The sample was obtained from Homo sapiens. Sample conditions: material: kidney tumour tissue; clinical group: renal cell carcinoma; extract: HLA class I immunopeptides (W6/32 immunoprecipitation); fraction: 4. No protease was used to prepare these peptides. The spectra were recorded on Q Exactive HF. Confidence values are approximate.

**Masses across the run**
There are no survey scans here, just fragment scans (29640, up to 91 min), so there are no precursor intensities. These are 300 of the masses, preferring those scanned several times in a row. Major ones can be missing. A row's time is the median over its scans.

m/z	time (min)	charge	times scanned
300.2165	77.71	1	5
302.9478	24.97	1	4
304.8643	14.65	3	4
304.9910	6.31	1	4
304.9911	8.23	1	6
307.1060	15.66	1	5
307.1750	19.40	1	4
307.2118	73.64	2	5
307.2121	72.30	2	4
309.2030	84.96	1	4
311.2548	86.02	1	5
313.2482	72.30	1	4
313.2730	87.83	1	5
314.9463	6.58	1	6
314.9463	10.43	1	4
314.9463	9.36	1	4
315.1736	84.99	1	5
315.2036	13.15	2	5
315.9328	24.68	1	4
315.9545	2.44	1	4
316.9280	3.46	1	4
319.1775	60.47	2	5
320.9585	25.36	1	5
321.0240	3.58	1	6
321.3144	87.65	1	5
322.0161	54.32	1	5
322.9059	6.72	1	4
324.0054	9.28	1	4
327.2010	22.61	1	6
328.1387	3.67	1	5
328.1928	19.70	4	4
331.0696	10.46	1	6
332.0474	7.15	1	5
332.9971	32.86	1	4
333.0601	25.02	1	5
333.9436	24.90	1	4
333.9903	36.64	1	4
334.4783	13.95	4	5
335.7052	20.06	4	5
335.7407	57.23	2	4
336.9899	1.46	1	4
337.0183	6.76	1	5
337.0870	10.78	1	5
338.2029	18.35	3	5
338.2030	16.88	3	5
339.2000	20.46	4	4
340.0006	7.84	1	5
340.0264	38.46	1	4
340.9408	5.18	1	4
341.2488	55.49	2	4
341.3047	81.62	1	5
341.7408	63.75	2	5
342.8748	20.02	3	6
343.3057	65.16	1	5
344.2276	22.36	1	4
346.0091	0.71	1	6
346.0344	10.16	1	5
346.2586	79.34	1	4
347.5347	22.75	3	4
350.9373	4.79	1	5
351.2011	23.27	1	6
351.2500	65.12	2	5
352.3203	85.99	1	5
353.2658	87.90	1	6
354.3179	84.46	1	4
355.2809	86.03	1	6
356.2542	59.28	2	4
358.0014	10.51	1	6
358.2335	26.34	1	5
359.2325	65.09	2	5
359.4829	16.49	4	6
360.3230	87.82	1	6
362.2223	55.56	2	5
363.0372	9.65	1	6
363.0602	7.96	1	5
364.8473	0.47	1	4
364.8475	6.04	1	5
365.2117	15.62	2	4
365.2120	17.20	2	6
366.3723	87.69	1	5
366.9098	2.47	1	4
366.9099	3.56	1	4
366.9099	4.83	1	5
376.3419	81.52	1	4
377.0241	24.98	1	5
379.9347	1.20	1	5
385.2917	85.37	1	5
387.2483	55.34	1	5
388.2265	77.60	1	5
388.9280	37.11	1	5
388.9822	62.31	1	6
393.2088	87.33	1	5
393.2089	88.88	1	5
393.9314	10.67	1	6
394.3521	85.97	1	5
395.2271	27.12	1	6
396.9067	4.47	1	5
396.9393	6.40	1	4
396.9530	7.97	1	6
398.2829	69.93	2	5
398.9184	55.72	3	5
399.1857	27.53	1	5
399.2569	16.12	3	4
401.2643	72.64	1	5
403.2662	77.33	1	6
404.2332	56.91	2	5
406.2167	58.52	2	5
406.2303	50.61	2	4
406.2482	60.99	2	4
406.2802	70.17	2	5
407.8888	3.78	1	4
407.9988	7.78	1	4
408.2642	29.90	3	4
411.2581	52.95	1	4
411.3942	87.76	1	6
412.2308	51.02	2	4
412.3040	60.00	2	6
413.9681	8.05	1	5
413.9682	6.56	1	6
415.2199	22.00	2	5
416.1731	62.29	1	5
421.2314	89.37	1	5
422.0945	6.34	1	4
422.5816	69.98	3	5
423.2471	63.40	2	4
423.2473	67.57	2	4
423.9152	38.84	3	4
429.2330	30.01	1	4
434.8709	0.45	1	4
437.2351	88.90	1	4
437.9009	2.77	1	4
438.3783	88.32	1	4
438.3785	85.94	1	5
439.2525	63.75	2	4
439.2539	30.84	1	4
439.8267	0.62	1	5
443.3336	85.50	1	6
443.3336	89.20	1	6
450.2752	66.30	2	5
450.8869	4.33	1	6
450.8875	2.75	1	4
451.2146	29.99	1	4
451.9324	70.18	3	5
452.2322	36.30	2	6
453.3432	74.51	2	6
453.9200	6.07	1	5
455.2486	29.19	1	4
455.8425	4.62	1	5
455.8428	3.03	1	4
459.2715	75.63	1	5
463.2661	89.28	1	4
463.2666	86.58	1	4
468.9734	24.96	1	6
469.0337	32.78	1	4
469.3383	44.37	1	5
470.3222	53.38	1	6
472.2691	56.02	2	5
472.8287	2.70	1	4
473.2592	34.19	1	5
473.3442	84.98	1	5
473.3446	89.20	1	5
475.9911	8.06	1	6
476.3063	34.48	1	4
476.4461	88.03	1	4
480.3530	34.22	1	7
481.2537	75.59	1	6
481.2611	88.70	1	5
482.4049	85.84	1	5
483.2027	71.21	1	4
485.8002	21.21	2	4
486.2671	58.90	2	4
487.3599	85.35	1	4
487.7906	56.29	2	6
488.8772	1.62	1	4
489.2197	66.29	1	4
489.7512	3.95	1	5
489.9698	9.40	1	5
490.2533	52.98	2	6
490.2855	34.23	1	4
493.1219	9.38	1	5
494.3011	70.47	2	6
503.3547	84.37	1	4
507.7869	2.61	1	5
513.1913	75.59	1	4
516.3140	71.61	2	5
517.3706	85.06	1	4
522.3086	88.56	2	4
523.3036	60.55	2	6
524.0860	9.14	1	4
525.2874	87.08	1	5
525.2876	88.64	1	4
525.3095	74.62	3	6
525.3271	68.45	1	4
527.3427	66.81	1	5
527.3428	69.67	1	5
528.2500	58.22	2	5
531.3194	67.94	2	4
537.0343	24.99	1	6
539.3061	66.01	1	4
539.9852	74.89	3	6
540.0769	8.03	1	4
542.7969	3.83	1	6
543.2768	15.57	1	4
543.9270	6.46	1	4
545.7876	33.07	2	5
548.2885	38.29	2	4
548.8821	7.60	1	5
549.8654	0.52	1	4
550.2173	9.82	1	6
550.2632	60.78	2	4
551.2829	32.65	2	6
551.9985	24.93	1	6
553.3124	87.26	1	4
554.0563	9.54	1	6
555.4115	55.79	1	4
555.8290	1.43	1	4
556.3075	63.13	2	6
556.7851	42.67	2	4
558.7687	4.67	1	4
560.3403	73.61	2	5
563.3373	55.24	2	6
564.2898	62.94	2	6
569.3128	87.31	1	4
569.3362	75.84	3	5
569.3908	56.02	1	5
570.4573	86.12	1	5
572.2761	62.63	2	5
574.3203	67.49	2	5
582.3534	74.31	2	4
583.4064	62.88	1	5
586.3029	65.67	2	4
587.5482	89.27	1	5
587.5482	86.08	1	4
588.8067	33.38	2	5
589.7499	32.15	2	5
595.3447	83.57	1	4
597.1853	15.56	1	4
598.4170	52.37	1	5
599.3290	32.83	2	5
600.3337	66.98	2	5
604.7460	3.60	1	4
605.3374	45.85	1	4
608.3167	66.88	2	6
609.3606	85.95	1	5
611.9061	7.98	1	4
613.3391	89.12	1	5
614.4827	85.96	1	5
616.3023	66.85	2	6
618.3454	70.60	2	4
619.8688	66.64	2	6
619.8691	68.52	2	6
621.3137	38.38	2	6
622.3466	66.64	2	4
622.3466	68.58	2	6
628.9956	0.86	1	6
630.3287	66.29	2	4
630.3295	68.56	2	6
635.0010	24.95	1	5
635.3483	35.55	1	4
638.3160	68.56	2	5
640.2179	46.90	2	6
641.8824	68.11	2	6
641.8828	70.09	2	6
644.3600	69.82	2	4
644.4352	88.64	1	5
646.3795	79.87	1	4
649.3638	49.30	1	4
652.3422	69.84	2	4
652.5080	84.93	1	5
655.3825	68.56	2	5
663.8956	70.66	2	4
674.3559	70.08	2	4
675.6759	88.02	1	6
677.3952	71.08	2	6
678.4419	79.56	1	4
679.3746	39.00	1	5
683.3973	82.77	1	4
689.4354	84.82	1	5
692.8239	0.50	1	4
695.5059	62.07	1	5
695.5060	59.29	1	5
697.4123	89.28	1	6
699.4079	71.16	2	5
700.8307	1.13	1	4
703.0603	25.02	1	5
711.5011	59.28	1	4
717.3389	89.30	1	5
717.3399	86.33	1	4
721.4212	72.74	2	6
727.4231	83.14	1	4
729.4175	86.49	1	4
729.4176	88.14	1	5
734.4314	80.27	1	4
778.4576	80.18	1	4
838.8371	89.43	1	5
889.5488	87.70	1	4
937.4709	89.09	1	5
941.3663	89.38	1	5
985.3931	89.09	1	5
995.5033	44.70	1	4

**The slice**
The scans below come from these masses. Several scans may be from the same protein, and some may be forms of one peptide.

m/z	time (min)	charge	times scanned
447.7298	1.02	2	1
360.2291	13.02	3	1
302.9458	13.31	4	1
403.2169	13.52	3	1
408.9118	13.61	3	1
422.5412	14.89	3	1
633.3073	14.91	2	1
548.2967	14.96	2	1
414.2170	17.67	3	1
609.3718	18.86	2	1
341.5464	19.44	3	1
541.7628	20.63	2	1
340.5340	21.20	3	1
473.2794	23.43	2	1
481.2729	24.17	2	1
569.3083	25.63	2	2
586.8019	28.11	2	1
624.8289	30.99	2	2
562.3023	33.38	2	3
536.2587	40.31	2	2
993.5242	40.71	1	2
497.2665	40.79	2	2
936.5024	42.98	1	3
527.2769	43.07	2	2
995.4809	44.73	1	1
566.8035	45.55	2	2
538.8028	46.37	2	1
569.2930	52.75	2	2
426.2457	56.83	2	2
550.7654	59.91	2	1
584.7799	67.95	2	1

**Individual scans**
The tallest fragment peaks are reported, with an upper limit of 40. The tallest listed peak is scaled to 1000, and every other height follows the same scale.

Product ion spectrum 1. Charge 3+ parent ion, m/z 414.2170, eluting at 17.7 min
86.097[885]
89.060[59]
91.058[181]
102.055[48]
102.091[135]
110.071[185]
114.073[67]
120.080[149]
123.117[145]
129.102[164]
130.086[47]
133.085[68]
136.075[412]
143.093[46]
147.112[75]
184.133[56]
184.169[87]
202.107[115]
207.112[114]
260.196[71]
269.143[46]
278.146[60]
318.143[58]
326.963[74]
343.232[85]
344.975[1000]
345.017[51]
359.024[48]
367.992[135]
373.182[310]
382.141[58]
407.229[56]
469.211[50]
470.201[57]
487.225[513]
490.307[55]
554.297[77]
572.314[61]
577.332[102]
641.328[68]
Peaks accounted for: 86.097: Imm-L/I, 120.080: Imm-F, 129.102: y(1)-H2O, 130.086: y(1)-NH3, 147.112: y(1), 260.196: y(2), 269.143: y(4)-NH3(2+), 343.232: y(3)-CH4SO, 373.182: b(3), 382.141: internal-SFM[+15.9949], 407.229: y(3), 469.211: b(4)-H2O, 470.201: b(4)-NH3, 487.225: b(4), 554.297: y(4), 577.332: y(5)-CH4SO, 641.328: y(5)
Putative peptide: RTDNISFM[+15.9949]LK 99%
Source protein: Tyrosine-protein kinase JAK1 (JAK1, P23458)

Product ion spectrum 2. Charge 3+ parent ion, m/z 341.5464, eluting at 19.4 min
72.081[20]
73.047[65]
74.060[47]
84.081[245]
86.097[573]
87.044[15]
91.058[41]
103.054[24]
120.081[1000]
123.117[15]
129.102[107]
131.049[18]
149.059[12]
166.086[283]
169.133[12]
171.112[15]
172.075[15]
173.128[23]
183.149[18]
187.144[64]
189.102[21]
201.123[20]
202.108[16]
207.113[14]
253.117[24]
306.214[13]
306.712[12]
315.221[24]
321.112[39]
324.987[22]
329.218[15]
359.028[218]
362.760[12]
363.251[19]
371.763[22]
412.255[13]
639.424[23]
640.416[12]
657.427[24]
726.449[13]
Peaks accounted for: 72.081: Imm-V, 74.060: Imm-T, 84.081: Imm-K-NH3, 86.097: Imm-L/I, 120.081: Imm-F, 166.086: y(1), 173.128: internal-SL-CO, 201.123: internal-SL, 253.117: y(2), 329.218: b(6)(2+), 639.424: b(6)-H2O, 657.427: b(6)
Putative peptide: KVKSLTISF 85% / none of these 15%
Source protein: Arrestin domain-containing protein 3 (ARRDC3, Q96B67)

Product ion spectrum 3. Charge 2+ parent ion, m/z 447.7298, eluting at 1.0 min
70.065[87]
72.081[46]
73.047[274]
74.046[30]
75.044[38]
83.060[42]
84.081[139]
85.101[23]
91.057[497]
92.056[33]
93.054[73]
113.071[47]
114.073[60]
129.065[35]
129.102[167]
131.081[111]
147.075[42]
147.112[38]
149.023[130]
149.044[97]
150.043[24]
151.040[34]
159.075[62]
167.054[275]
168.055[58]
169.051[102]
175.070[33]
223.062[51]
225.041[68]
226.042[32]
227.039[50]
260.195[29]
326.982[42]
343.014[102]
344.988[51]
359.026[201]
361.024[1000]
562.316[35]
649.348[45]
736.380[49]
Peaks accounted for: 84.081: Imm-K-NH3, 129.102: y(1)-H2O, 131.081: a(2), 147.112: y(1), 159.075: b(2), 260.195: y(2), 562.316: y(5), 649.348: y(6), 736.380: y(7)
Putative peptide: ASSSSSQLK 90%
Source protein: Oxidative stress-responsive serine-rich protein 1 (OSER1, Q9NX31)

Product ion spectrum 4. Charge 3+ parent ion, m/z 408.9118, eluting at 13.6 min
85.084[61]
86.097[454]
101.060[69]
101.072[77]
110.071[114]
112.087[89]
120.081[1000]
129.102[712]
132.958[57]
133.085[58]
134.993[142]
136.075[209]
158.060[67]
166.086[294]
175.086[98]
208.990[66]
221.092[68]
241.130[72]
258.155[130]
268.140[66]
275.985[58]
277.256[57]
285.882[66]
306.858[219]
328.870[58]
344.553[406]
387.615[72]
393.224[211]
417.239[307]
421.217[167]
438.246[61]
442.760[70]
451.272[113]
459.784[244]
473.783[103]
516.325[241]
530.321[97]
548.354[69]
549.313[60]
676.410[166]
Peaks accounted for: 86.097: Imm-L/I, 101.072: Imm-Q, 112.087: Imm-R-NH3, 120.081: Imm-F, 136.075: Imm-Y, 166.086: y(1), 241.130: b(2)-NH3, 258.155: b(2), 393.224: a(3), 417.239: b(6)(2+), 421.217: b(3), 473.783: b(7)(2+), 530.321: b(8)(2+), 548.354: y(4), 549.313: b(4), 676.410: y(5)
Putative peptide: RTYKQRLLF 99%
Source protein: Protein PHTF2 (PHTF2, Q8N3S3)

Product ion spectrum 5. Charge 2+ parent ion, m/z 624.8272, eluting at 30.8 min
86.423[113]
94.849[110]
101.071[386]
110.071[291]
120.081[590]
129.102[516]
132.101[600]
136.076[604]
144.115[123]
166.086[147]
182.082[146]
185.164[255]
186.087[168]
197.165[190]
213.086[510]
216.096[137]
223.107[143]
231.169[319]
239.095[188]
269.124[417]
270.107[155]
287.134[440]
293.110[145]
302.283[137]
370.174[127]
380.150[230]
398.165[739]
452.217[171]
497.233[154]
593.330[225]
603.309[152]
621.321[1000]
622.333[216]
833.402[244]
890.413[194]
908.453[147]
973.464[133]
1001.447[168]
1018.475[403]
Peaks accounted for: 101.071: Imm-Q, 132.101: y(1), 136.076: Imm-Y, 231.169: y(2), 270.107: internal-PDG, 398.165: internal-PDGQ, 497.233: internal-PDGQV, 593.330: a(5), 603.309: b(5)-H2O, 621.321: b(5), 833.402: b(7), 890.413: b(8), 1001.447: b(9)-NH3, 1018.475: b(9)
Putative peptide: KSYELPDGQVI 95%
Source protein: Actin, cytoplasmic 2 (ACTG1, P63261) (or a close relative)

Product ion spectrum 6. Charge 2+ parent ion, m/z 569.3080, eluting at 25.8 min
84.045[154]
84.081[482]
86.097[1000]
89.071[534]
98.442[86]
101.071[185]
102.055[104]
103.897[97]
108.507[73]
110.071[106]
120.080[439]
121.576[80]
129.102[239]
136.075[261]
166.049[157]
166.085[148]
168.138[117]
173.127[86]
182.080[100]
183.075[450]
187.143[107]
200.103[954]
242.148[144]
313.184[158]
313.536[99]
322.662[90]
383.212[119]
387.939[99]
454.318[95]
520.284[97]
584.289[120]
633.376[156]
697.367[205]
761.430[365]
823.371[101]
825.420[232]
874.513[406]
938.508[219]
Peaks accounted for: 84.045: Imm-Q-NH3, 86.097: Imm-L/I, 101.071: Imm-Q, 136.075: Imm-Y, 182.080: y(1), 183.075: b(2)-NH3, 200.103: b(2), 242.148: internal-QI, 313.184: b(3), 520.284: y(4)-CH4SO, 584.289: y(4), 697.367: y(5), 761.430: y(6)-CH4SO, 825.420: y(6), 874.513: y(7)-CH4SO, 938.508: y(7)
Putative peptide: AQIQIRVM[+15.9949]Y 99%
Source protein: Macrosialin (CD68, P34810)

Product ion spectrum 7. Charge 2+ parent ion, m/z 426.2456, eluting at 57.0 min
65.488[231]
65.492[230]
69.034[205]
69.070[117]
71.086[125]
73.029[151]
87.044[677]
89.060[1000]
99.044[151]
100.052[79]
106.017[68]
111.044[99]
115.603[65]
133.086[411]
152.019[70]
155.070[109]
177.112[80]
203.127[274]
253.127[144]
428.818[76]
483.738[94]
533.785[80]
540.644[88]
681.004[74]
Peaks accounted for: none made
Putative peptide: no reliable match

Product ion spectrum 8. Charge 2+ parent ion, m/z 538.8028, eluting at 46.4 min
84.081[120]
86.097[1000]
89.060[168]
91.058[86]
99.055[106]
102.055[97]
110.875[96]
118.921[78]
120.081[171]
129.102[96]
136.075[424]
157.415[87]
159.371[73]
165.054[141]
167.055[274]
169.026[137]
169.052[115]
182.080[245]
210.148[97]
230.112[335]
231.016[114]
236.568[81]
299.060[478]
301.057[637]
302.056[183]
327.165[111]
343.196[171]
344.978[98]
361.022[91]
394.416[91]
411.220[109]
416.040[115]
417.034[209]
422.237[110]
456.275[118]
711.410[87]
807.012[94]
Peaks accounted for: 86.097: Imm-L/I, 136.075: Imm-Y, 182.080: y(1), 230.112: b(2), 327.165: internal-PGTA, 343.196: b(3), 456.275: b(4)
Putative peptide: TQIIPGTALY 99%
Source protein: Lysine-specific demethylase 3B (KDM3B, Q7LBC6)

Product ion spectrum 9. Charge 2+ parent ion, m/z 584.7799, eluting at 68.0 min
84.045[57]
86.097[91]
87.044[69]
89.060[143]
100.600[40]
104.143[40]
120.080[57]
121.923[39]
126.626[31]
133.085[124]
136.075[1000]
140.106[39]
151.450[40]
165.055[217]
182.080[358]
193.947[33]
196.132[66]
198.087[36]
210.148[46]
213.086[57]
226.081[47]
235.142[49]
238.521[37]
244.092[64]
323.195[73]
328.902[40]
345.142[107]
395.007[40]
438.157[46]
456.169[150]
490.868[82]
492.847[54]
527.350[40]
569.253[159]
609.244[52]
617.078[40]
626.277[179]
Peaks accounted for: 84.045: a(1), 86.097: Imm-L/I, 136.075: Imm-Y, 182.080: y(1), 213.086: b(2), 226.081: internal-EN-H2O, 244.092: internal-EN, 345.142: y(2), 438.157: b(4)-H2O, 456.169: b(4), 569.253: b(5), 609.244: b(6)-NH3, 626.277: b(6)
Putative peptide: [-17.0265]-QTENLGVVYY 99%
Source protein: DnaJ homolog subfamily B member 14 (DNAJB14, Q8TBM8)

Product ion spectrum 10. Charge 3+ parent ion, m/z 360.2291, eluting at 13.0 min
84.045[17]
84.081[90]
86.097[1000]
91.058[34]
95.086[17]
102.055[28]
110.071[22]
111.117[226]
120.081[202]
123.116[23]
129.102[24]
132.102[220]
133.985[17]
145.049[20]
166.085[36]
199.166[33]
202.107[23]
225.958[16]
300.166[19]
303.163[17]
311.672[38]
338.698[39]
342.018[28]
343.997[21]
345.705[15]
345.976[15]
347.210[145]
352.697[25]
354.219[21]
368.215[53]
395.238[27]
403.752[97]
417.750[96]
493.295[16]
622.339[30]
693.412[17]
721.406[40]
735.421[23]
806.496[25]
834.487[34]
Peaks accounted for: 84.045: Imm-E-H2O, 84.081: Imm-K-NH3, 86.097: Imm-L/I, 102.055: Imm-E, 110.071: Imm-H, 132.102: y(1), 303.163: b(5)-NH3(2+), 311.672: b(5)(2+), 352.697: b(6)-NH3(2+), 354.219: prec-H2O(3+), 417.750: b(7)(2+), 493.295: b(4), 622.339: b(5), 693.412: a(6), 721.406: b(6), 806.496: a(7), 834.487: b(7)
Putative peptide: KARHEVLLI 99%
Source protein: Vigilin (HDLBP, Q00341)

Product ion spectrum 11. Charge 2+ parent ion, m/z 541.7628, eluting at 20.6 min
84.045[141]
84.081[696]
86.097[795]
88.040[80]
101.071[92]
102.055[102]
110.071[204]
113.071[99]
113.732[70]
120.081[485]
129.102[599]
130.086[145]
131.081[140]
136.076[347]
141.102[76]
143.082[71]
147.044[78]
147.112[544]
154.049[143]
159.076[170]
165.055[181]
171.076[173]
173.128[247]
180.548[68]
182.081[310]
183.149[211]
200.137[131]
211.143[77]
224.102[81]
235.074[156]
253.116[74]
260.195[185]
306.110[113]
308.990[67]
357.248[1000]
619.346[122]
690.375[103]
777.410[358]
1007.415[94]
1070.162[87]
Peaks accounted for: 84.081: Imm-K-NH3, 86.097: Imm-L/I, 88.040: Imm-D, 120.081: Imm-F, 129.102: y(1)-H2O, 130.086: y(1)-NH3, 131.081: a(2), 147.112: y(1), 159.076: b(2), 183.149: internal-PL-CO, 211.143: internal-PL, 235.074: internal-SM[+15.9949], 260.195: y(2), 306.110: b(3), 357.248: y(3), 619.346: y(5), 690.375: y(6), 777.410: y(7)
Putative peptide: ASM[+15.9949]SAFDPLK 99%
Source protein: Protein TFG (TFG, Q92734)

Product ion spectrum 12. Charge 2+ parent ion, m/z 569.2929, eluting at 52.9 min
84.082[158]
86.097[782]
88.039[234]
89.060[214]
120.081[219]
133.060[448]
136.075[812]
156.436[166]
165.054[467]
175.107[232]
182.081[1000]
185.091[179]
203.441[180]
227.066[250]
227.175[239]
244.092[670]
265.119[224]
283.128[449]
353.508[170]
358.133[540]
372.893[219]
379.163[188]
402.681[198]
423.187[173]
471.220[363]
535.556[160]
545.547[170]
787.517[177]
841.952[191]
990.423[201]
Peaks accounted for: 86.097: Imm-L/I, 88.039: a(1), 136.075: Imm-Y, 182.081: y(1), 227.066: b(2)-NH3, 227.175: internal-IL, 244.092: b(2), 265.119: y(2)-H2O, 283.128: y(2), 358.133: b(3), 423.187: y(4)-H2O, 471.220: b(4)
Putative peptide: DQNILLGTTY 95%
Source protein: DNA-dependent protein kinase catalytic subunit (PRKDC, P78527)

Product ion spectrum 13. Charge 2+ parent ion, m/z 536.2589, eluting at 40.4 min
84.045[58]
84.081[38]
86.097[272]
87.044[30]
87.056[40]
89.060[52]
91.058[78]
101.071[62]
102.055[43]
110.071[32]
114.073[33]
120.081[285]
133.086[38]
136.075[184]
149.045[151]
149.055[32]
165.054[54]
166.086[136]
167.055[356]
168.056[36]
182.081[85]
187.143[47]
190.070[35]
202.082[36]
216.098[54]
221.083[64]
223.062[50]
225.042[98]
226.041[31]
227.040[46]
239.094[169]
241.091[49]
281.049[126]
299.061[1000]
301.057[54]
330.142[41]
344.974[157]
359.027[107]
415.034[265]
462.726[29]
Peaks accounted for: none made
Putative peptide: unassigned

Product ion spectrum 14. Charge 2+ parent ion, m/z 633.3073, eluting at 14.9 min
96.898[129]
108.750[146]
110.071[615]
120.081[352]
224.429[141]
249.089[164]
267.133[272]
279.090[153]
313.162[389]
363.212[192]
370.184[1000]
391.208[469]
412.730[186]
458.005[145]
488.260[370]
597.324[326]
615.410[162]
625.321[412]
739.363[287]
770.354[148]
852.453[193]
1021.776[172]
Peaks accounted for: 110.071: Imm-H, 120.081: Imm-F, 249.089: internal-M[+15.9949]T, 267.133: y(2), 313.162: b(5)(2+), 363.212: a(3), 370.184: b(6)(2+), 391.208: b(3), 488.260: b(4), 597.324: a(5), 625.321: b(5), 739.363: b(6), 852.453: b(7)
Putative peptide: RAYPHNLM[+15.9949]TF 99%
Source protein: Translocating chain-associated membrane protein 1 (TRAM1, Q15629)

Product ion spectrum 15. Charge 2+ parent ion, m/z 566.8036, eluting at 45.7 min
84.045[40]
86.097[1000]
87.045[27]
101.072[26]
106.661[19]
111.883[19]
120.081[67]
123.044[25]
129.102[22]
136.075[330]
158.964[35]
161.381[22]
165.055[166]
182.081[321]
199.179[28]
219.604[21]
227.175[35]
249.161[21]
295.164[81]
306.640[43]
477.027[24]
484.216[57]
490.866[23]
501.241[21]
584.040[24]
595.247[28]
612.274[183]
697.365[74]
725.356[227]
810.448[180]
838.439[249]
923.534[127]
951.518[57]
Peaks accounted for: 84.045: a(1), 86.097: Imm-L/I, 101.072: Imm-Q, 136.075: Imm-Y, 182.081: y(1), 199.179: internal-LL-CO, 227.175: internal-LL, 295.164: y(2), 306.640: b(5)(2+), 484.216: b(4), 501.241: internal-SERQ, 595.247: b(5)-NH3, 612.274: b(5), 697.365: a(6), 725.356: b(6), 810.448: a(7), 838.439: b(7), 923.534: a(8), 951.518: b(8)
Putative peptide: [-17.0265]-QSERQLLLY 99%
Source protein: Coronin-7 (CORO7, P57737)

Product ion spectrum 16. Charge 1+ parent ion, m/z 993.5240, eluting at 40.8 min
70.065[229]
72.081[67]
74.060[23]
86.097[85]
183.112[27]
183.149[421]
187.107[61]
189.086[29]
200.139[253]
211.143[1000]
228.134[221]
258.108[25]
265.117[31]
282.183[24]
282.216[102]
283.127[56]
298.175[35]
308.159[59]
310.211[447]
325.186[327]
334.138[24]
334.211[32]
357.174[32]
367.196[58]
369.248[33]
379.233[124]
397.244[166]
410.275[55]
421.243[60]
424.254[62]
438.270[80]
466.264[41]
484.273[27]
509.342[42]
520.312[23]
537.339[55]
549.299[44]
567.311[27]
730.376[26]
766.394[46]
Peaks accounted for: 70.065: Imm-P, 72.081: Imm-V, 74.060: Imm-T, 86.097: Imm-L/I, 200.139: a(2), 228.134: b(2), 265.117: y(2)-H2O, 283.127: y(2), 310.211: internal-PLV, 325.186: b(3), 397.244: internal-PLVS, 410.275: a(4), 421.243: b(4)-NH3, 438.270: b(4), 484.273: internal-PLVSS, 509.342: a(5), 520.312: b(5)-NH3, 537.339: b(5), 766.394: y(7)
Putative peptide: NLPLVSSTY 99%
Source protein: Perilipin-2 (PLIN2, Q99541)

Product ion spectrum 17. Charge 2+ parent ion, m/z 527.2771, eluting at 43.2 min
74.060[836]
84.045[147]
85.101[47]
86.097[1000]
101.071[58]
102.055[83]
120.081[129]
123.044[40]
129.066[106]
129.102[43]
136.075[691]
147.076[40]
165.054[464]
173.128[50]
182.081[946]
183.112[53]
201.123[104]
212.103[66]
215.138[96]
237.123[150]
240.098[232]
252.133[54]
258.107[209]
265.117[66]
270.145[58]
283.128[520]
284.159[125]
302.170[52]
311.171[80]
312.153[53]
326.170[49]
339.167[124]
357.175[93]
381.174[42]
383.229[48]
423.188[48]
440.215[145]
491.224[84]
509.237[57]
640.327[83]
Peaks accounted for: 74.060: Imm-T, 84.045: Imm-E-H2O, 86.097: Imm-L/I, 101.071: Imm-Q, 102.055: a(1), 136.075: Imm-Y, 173.128: internal-VT-CO, 182.081: y(1), 183.112: internal-VT-H2O, 201.123: internal-VT, 215.138: internal-IT, 240.098: b(2)-H2O, 258.107: b(2), 265.117: y(2)-H2O, 283.128: y(2), 284.159: internal-TSL-H2O, 302.170: internal-TSL, 339.167: b(3)-H2O, 357.175: b(3), 440.215: b(4)-H2O, 640.327: b(6)-H2O
Putative peptide: EQVTSLITY 95%
Source protein: Sterile alpha motif domain-containing protein 9 (SAMD9, Q5K651)

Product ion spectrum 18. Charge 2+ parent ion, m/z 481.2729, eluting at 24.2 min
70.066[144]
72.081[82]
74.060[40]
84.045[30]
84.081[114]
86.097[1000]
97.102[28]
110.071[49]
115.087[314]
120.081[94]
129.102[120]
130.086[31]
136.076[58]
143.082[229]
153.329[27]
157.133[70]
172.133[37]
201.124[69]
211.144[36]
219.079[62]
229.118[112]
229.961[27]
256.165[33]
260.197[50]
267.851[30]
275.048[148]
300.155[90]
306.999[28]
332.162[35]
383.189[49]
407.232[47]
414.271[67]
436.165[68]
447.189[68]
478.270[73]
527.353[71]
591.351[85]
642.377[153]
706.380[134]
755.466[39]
Peaks accounted for: 84.081: Imm-K-NH3, 86.097: Imm-L/I, 115.087: a(2), 129.102: y(1)-H2O, 130.086: y(1)-NH3, 143.082: b(2), 201.124: internal-LD-CO, 219.079: internal-AM[+15.9949], 229.118: internal-LD, 256.165: b(3), 260.197: y(2), 300.155: internal-ALD, 332.162: internal-IAM[+15.9949], 407.232: y(3), 414.271: y(4)-CH4SO, 447.189: internal-DIAM[+15.9949], 478.270: y(4), 527.353: y(5)-CH4SO, 591.351: y(5), 642.377: y(6)-CH4SO, 706.380: y(6), 755.466: y(7)-CH4SO
Putative peptide: AALDIAM[+15.9949]IK 99%
Source protein: Acyl-CoA dehydrogenase family member 10 (ACAD10, Q6JQN1)

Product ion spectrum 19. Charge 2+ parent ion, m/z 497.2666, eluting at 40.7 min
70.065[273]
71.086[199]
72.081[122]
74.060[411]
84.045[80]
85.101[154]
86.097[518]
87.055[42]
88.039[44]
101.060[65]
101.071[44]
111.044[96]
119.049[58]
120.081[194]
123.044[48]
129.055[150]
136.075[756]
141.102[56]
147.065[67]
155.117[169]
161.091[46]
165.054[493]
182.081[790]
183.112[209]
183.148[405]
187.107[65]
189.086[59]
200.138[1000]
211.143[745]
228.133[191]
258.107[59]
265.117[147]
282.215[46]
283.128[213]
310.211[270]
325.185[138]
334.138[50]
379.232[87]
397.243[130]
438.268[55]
The same neutral mass as scan 16, in a different charge state and at about the same time. Shared peaks include scan 16's b(2), b(3), b(4) and y(2).
Peaks accounted for: 70.065: Imm-P, 72.081: Imm-V, 74.060: Imm-T, 86.097: Imm-L/I, 87.055: a(1), 136.075: Imm-Y, 161.091: internal-ST-CO, 182.081: y(1), 183.148: internal-LP-CO, 187.107: internal-VS, 189.086: internal-ST, 200.138: a(2), 211.143: internal-LP, 228.133: b(2), 265.117: y(2)-H2O, 283.128: y(2), 310.211: internal-PLV, 325.185: b(3), 397.243: internal-PLVS, 438.268: b(4)
Putative peptide: NLPLVSSTY 98%
Source protein: Perilipin-2 (PLIN2, Q99541)

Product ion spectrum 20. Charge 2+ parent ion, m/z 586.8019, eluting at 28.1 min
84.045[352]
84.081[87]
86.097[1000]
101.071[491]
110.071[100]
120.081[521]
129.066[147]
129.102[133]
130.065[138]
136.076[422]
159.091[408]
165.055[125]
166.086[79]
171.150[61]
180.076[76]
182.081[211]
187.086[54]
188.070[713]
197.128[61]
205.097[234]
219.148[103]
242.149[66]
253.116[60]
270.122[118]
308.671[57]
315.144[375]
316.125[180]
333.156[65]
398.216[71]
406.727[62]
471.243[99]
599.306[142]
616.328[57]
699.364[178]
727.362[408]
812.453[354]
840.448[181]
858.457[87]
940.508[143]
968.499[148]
Peaks accounted for: 84.045: Imm-Q-NH3, 86.097: Imm-L/I, 101.071: a(2), 129.066: b(2), 159.091: Imm-W, 187.086: y(1)-H2O, 205.097: y(1), 242.149: internal-QI, 315.144: b(3), 316.125: y(2)-NH3, 333.156: y(2), 471.243: b(4), 599.306: b(5), 699.364: a(6), 727.362: b(6), 812.453: a(7), 840.448: b(7), 858.457: y(6), 940.508: a(8), 968.499: b(8)
Putative peptide: GAWRQQIQW 99%
Source protein: Protein-lysine 6-oxidase (LOX, P28300)

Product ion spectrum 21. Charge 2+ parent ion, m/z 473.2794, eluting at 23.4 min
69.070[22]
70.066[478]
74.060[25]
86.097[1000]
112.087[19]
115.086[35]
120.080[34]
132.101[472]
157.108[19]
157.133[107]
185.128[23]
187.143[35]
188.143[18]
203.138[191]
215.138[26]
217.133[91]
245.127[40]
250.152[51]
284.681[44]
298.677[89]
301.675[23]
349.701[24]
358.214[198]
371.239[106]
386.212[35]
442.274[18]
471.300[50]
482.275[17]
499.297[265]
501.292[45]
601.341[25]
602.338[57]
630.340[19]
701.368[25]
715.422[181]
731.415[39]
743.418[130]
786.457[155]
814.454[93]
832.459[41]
Peaks accounted for: 70.066: Imm-P, 74.060: Imm-T, 86.097: Imm-L/I, 112.087: Imm-R-NH3, 120.080: Imm-F, 132.101: y(1), 185.128: y(2)-H2O, 187.143: a(2), 203.138: y(2), 215.138: b(2), 217.133: internal-PF-CO, 245.127: internal-PF, 250.152: b(4)(2+), 298.677: b(5)(2+), 371.239: b(3), 386.212: internal-TRQ, 471.300: a(4), 499.297: b(4), 715.422: a(6), 731.415: y(6), 743.418: b(6), 786.457: a(7), 814.454: b(7), 832.459: y(7)
Putative peptide: LTRQPFAI 99%
Source protein: Proteasome subunit beta type-9 (PSMB9, P28065)

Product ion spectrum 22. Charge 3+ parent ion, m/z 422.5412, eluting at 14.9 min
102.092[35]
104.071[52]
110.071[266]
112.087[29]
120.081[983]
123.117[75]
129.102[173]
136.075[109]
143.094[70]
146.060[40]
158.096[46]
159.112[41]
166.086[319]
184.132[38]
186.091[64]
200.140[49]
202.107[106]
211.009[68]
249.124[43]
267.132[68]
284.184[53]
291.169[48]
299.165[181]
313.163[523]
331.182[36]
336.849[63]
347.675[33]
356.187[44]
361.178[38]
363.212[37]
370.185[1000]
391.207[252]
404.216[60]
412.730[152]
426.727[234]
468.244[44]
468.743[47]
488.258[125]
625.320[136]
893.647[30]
The same neutral mass as scan 14, in a different charge state and at about the same time. Shared peaks include scan 14's b(3), b(4), b(5), b(5)(2+), b(6)(2+) and y(2).
Peaks accounted for: 110.071: Imm-H, 112.087: Imm-R-NH3, 120.081: Imm-F, 136.075: Imm-Y, 166.086: y(1), 249.124: y(2)-H2O, 267.132: y(2), 313.163: b(5)(2+), 361.178: b(6)-H2O(2+), 363.212: a(3), 370.185: b(6)(2+), 391.207: b(3), 426.727: b(7)(2+), 488.258: b(4), 625.320: b(5)
Putative peptide: RAYPHNLM[+15.9949]TF 99%
Source protein: Translocating chain-associated membrane protein 1 (TRAM1, Q15629)

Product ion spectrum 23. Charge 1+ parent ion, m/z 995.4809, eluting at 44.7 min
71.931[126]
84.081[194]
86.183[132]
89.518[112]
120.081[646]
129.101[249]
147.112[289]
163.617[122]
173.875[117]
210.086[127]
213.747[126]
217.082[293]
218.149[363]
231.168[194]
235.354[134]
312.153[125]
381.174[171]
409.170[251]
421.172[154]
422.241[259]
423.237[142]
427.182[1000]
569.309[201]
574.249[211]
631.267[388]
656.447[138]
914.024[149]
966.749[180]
Peaks accounted for: 84.081: Imm-K-NH3, 120.081: Imm-F, 129.101: y(1)-H2O, 147.112: y(1), 217.082: internal-TD, 218.149: y(2), 312.153: b(3), 409.170: b(4)-H2O, 421.172: internal-TDFG, 422.241: y(4), 427.182: b(4), 569.309: y(5), 574.249: b(5), 631.267: b(6)
Putative peptide: [-17.0265]-QVTDFGFAK 99%
Source protein: cAMP-dependent protein kinase catalytic subunit alpha (PRKACA, P17612) (or a close relative)

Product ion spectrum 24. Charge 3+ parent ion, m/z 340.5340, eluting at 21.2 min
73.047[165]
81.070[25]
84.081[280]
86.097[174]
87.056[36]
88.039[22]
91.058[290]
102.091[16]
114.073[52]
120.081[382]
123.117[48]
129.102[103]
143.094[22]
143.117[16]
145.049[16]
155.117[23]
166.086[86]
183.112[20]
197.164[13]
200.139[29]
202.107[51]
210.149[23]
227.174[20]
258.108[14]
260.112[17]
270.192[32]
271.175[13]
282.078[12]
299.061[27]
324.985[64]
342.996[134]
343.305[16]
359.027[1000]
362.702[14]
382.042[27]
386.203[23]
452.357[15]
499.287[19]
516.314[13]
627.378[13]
Peaks accounted for: 84.081: Imm-K-NH3, 86.097: Imm-L/I, 87.056: Imm-N, 88.039: Imm-D, 120.081: Imm-F, 166.086: y(1), 183.112: b(2)-NH3, 200.139: b(2), 258.108: internal-AAD, 271.175: b(3), 362.702: b(7)-NH3(2+), 386.203: b(4), 499.287: b(5), 627.378: b(6)
Putative peptide: KAADLKNLF 99%
Source protein: SAFB-like transcription modulator (SLTM, Q9NWH9)

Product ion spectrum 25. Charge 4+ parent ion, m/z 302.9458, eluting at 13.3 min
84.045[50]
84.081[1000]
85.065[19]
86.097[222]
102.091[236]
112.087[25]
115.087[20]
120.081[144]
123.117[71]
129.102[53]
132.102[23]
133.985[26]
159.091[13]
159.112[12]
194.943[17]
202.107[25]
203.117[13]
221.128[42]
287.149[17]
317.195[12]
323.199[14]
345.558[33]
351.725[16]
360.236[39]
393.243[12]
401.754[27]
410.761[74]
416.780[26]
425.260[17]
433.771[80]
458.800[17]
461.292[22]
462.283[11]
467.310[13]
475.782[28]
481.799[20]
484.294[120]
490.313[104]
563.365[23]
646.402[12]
Peaks accounted for: 84.081: Imm-K-NH3, 86.097: Imm-L/I, 112.087: Imm-R-NH3, 120.081: Imm-F, 132.102: y(1), 416.780: y(6)(2+), 481.799: y(7)-NH3(2+), 490.313: y(7)(2+), 563.365: y(4), 646.402: b(5)
Putative peptide: KTFRIKRFL 98%
Source protein: Large ribosomal subunit protein eL39 (RPL39, P62891)

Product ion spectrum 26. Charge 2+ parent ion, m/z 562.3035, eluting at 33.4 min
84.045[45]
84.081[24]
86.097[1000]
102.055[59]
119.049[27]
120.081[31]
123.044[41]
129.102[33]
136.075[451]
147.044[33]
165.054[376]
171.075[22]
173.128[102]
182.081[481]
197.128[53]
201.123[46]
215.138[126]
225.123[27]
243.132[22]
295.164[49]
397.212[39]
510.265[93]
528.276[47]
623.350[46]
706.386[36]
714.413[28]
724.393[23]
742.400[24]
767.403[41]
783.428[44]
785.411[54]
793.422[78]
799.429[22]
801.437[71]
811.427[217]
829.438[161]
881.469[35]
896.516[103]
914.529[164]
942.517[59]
Peaks accounted for: 84.045: Imm-E-H2O, 86.097: Imm-L/I, 102.055: a(1), 136.075: Imm-Y, 173.128: internal-SL-CO, 182.081: y(1), 201.123: internal-SL, 215.138: a(2), 225.123: b(2)-H2O, 243.132: b(2), 295.164: y(2), 510.265: b(4)-H2O, 528.276: b(4), 623.350: b(5)-H2O, 714.413: a(6), 724.393: b(6)-H2O, 742.400: b(6), 811.427: b(7)-H2O, 829.438: b(7), 881.469: y(7), 914.529: a(8), 942.517: b(8)
Putative peptide: ELERLTSLY 99%
Source protein: DnaJ homolog subfamily B member 14 (DNAJB14, Q8TBM8)

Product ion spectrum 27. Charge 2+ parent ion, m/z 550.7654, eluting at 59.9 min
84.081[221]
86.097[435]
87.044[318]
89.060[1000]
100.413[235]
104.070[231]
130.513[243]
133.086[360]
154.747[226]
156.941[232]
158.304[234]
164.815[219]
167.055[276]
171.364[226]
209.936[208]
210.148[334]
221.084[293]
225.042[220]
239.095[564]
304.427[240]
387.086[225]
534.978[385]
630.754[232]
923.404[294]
Peaks accounted for: none made
Putative peptide: no peptide assigned

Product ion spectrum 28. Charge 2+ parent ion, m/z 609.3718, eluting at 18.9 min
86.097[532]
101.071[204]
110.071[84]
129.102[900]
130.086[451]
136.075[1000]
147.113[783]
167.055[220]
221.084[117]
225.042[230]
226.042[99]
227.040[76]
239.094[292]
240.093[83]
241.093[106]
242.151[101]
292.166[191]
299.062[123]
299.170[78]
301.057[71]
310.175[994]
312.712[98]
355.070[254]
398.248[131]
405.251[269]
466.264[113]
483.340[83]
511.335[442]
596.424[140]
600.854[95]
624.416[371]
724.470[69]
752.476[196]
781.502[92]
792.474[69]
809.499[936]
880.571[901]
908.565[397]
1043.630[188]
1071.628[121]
Peaks accounted for: 86.097: Imm-L/I, 101.071: Imm-Q, 129.102: y(1)-H2O, 130.086: y(1)-NH3, 136.075: Imm-Y, 147.113: y(1), 242.151: internal-LQ, 292.166: y(2)-H2O, 299.170: internal-LQG, 310.175: y(2), 312.712: b(6)(2+), 398.248: b(4), 405.251: b(8)(2+), 466.264: y(4), 483.340: a(5), 511.335: b(5), 596.424: a(6), 600.854: prec-NH3(2+), 624.416: b(6), 752.476: b(7), 781.502: a(8), 792.474: b(8)-NH3, 809.499: b(8), 880.571: a(9), 908.565: b(9), 1043.630: a(10), 1071.628: b(10)
Putative peptide: RVAAILQGVYK 99%
Source protein: Acyl-CoA dehydrogenase family member 10 (ACAD10, Q6JQN1)

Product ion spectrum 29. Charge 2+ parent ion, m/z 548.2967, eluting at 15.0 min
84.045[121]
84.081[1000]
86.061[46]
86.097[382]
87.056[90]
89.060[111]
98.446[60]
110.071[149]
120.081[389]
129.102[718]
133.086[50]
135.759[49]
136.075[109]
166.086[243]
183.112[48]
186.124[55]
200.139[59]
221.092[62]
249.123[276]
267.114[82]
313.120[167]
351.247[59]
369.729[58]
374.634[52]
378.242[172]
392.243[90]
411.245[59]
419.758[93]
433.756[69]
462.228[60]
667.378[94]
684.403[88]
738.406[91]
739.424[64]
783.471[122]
Peaks accounted for: 84.045: Imm-E-H2O, 84.081: Imm-K-NH3, 86.097: Imm-L/I, 87.056: Imm-N, 120.081: Imm-F, 166.086: y(1), 183.112: b(2)-NH3, 200.139: b(2), 249.123: y(2)-CH4SO, 313.120: y(2), 392.243: b(7)(2+), 667.378: b(6)-NH3, 684.403: b(6), 783.471: b(7)
Putative peptide: KAKELNVM[+15.9949]F 99%
Source protein: Ras-related protein Rab-6A (RAB6A, P20340)

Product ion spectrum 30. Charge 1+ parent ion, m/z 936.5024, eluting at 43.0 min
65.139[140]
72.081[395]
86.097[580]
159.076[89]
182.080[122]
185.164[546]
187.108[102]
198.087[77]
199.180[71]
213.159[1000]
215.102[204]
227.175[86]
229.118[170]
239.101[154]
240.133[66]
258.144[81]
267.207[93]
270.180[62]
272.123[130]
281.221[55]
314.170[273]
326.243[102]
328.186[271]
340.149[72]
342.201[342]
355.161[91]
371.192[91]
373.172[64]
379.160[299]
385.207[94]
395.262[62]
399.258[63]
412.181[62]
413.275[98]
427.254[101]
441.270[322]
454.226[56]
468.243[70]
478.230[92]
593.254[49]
Peaks accounted for: 72.081: Imm-V, 86.097: Imm-L/I, 159.076: internal-GT, 182.080: y(1), 185.164: a(2), 187.108: internal-DV-CO, 199.180: internal-LI-CO, 213.159: b(2), 215.102: internal-DV, 227.175: internal-LI, 229.118: internal-ID, 239.101: y(2), 240.133: internal-VGT-H2O, 258.144: internal-VGT, 272.123: internal-DVG, 326.243: b(3), 328.186: internal-IDV, 340.149: y(3), 342.201: internal-LID, 373.172: internal-DVGT, 379.160: y(4)-H2O, 385.207: internal-IDVG, 413.275: a(4), 441.270: b(4), 478.230: y(5)-H2O, 593.254: y(6)-H2O
Putative peptide: VLIDVGTGY 99%
Source protein: Prefoldin subunit 5 (PFDN5, Q99471)

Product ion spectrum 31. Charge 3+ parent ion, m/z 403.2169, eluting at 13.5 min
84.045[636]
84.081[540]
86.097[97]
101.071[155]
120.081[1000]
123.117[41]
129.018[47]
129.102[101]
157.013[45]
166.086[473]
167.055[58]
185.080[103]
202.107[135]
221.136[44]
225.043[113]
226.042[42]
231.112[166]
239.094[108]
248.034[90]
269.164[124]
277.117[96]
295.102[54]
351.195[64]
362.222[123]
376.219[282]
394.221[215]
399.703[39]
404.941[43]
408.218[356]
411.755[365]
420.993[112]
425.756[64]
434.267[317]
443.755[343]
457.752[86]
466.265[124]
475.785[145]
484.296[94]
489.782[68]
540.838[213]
Peaks accounted for: 84.045: Imm-Q-NH3, 86.097: Imm-L/I, 101.071: Imm-Q, 120.081: Imm-F, 166.086: y(1), 221.136: b(3)(2+), 269.164: b(4)-NH3(2+), 277.117: y(2)-NH3, 351.195: b(5)(2+), 399.703: b(6)-NH3(2+), 408.218: b(6)(2+), 457.752: b(7)(2+)
Putative peptide: RQRLM[+15.9949]NVQF 99%
Source protein: Centriolar and ciliogenesis-associated protein HYLS1 (HYLS1, Q96M11)

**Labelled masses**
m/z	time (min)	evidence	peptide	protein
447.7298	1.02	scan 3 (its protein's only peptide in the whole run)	ASSSSSQLK	OSER1 (rests on one peptide)
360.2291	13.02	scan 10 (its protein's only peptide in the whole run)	KARHEVLLI	HDLBP (rests on one peptide)
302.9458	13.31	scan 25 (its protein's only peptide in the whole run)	KTFRIKRFL	RPL39 (rests on one peptide)
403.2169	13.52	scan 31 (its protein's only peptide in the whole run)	RQRLM[+15.9949]NVQF	HYLS1 (rests on one peptide)
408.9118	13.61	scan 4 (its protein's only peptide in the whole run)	RTYKQRLLF	PHTF2 (rests on one peptide)
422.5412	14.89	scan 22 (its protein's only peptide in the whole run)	RAYPHNLM[+15.9949]TF	TRAM1 (rests on one peptide)
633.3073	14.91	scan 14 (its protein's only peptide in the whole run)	RAYPHNLM[+15.9949]TF	TRAM1 (rests on one peptide)
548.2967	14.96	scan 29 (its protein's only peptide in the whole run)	KAKELNVM[+15.9949]F	RAB6A (rests on one peptide)
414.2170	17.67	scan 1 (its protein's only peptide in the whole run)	RTDNISFM[+15.9949]LK	JAK1 (rests on one peptide)
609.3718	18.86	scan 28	RVAAILQGVYK	ACAD10
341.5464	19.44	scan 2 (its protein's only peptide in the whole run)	KVKSLTISF	ARRDC3 (rests on one peptide)
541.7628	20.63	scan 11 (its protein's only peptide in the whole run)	ASM[+15.9949]SAFDPLK	TFG (rests on one peptide)
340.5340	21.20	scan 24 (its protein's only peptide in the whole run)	KAADLKNLF	SLTM (rests on one peptide)
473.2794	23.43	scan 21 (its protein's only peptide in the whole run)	LTRQPFAI	PSMB9 (rests on one peptide)
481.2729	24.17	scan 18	AALDIAM[+15.9949]IK	ACAD10
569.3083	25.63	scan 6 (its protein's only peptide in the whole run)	AQIQIRVM[+15.9949]Y	CD68 (rests on one peptide)
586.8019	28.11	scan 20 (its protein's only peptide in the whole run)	GAWRQQIQW	LOX (rests on one peptide)
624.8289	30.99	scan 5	KSYELPDGQVI	ACTG1 (or a close relative)
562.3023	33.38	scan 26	ELERLTSLY	DNAJB14
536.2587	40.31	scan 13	unlabelled	-
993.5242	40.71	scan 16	NLPLVSSTY	PLIN2
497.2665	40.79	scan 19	NLPLVSSTY	PLIN2
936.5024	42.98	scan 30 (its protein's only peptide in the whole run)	VLIDVGTGY	PFDN5 (rests on one peptide)
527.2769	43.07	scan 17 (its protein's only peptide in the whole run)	EQVTSLITY	SAMD9 (rests on one peptide)
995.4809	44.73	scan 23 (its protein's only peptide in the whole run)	[-17.0265]-QVTDFGFAK	PRKACA (or a close relative) (rests on one peptide)
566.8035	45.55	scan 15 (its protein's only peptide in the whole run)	[-17.0265]-QSERQLLLY	CORO7 (rests on one peptide)
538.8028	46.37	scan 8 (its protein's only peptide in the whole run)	TQIIPGTALY	KDM3B (rests on one peptide)
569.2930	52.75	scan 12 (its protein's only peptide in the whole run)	DQNILLGTTY	PRKDC (rests on one peptide)
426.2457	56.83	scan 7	unlabelled	-
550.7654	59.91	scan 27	unlabelled	-
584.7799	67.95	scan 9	[-17.0265]-QTENLGVVYY	DNAJB14

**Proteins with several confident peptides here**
- Scans 9 and 26: 2 peptides of DnaJ homolog subfamily B member 14 (DNAJB14, Q8TBM8). These scans cover residues 290-299 and 368-376 of its 379 residues.
- Scans 18 and 28: 2 peptides of Acyl-CoA dehydrogenase family member 10 (ACAD10, Q6JQN1). These scans cover residues 557-567 and 989-997 of its 1059 residues.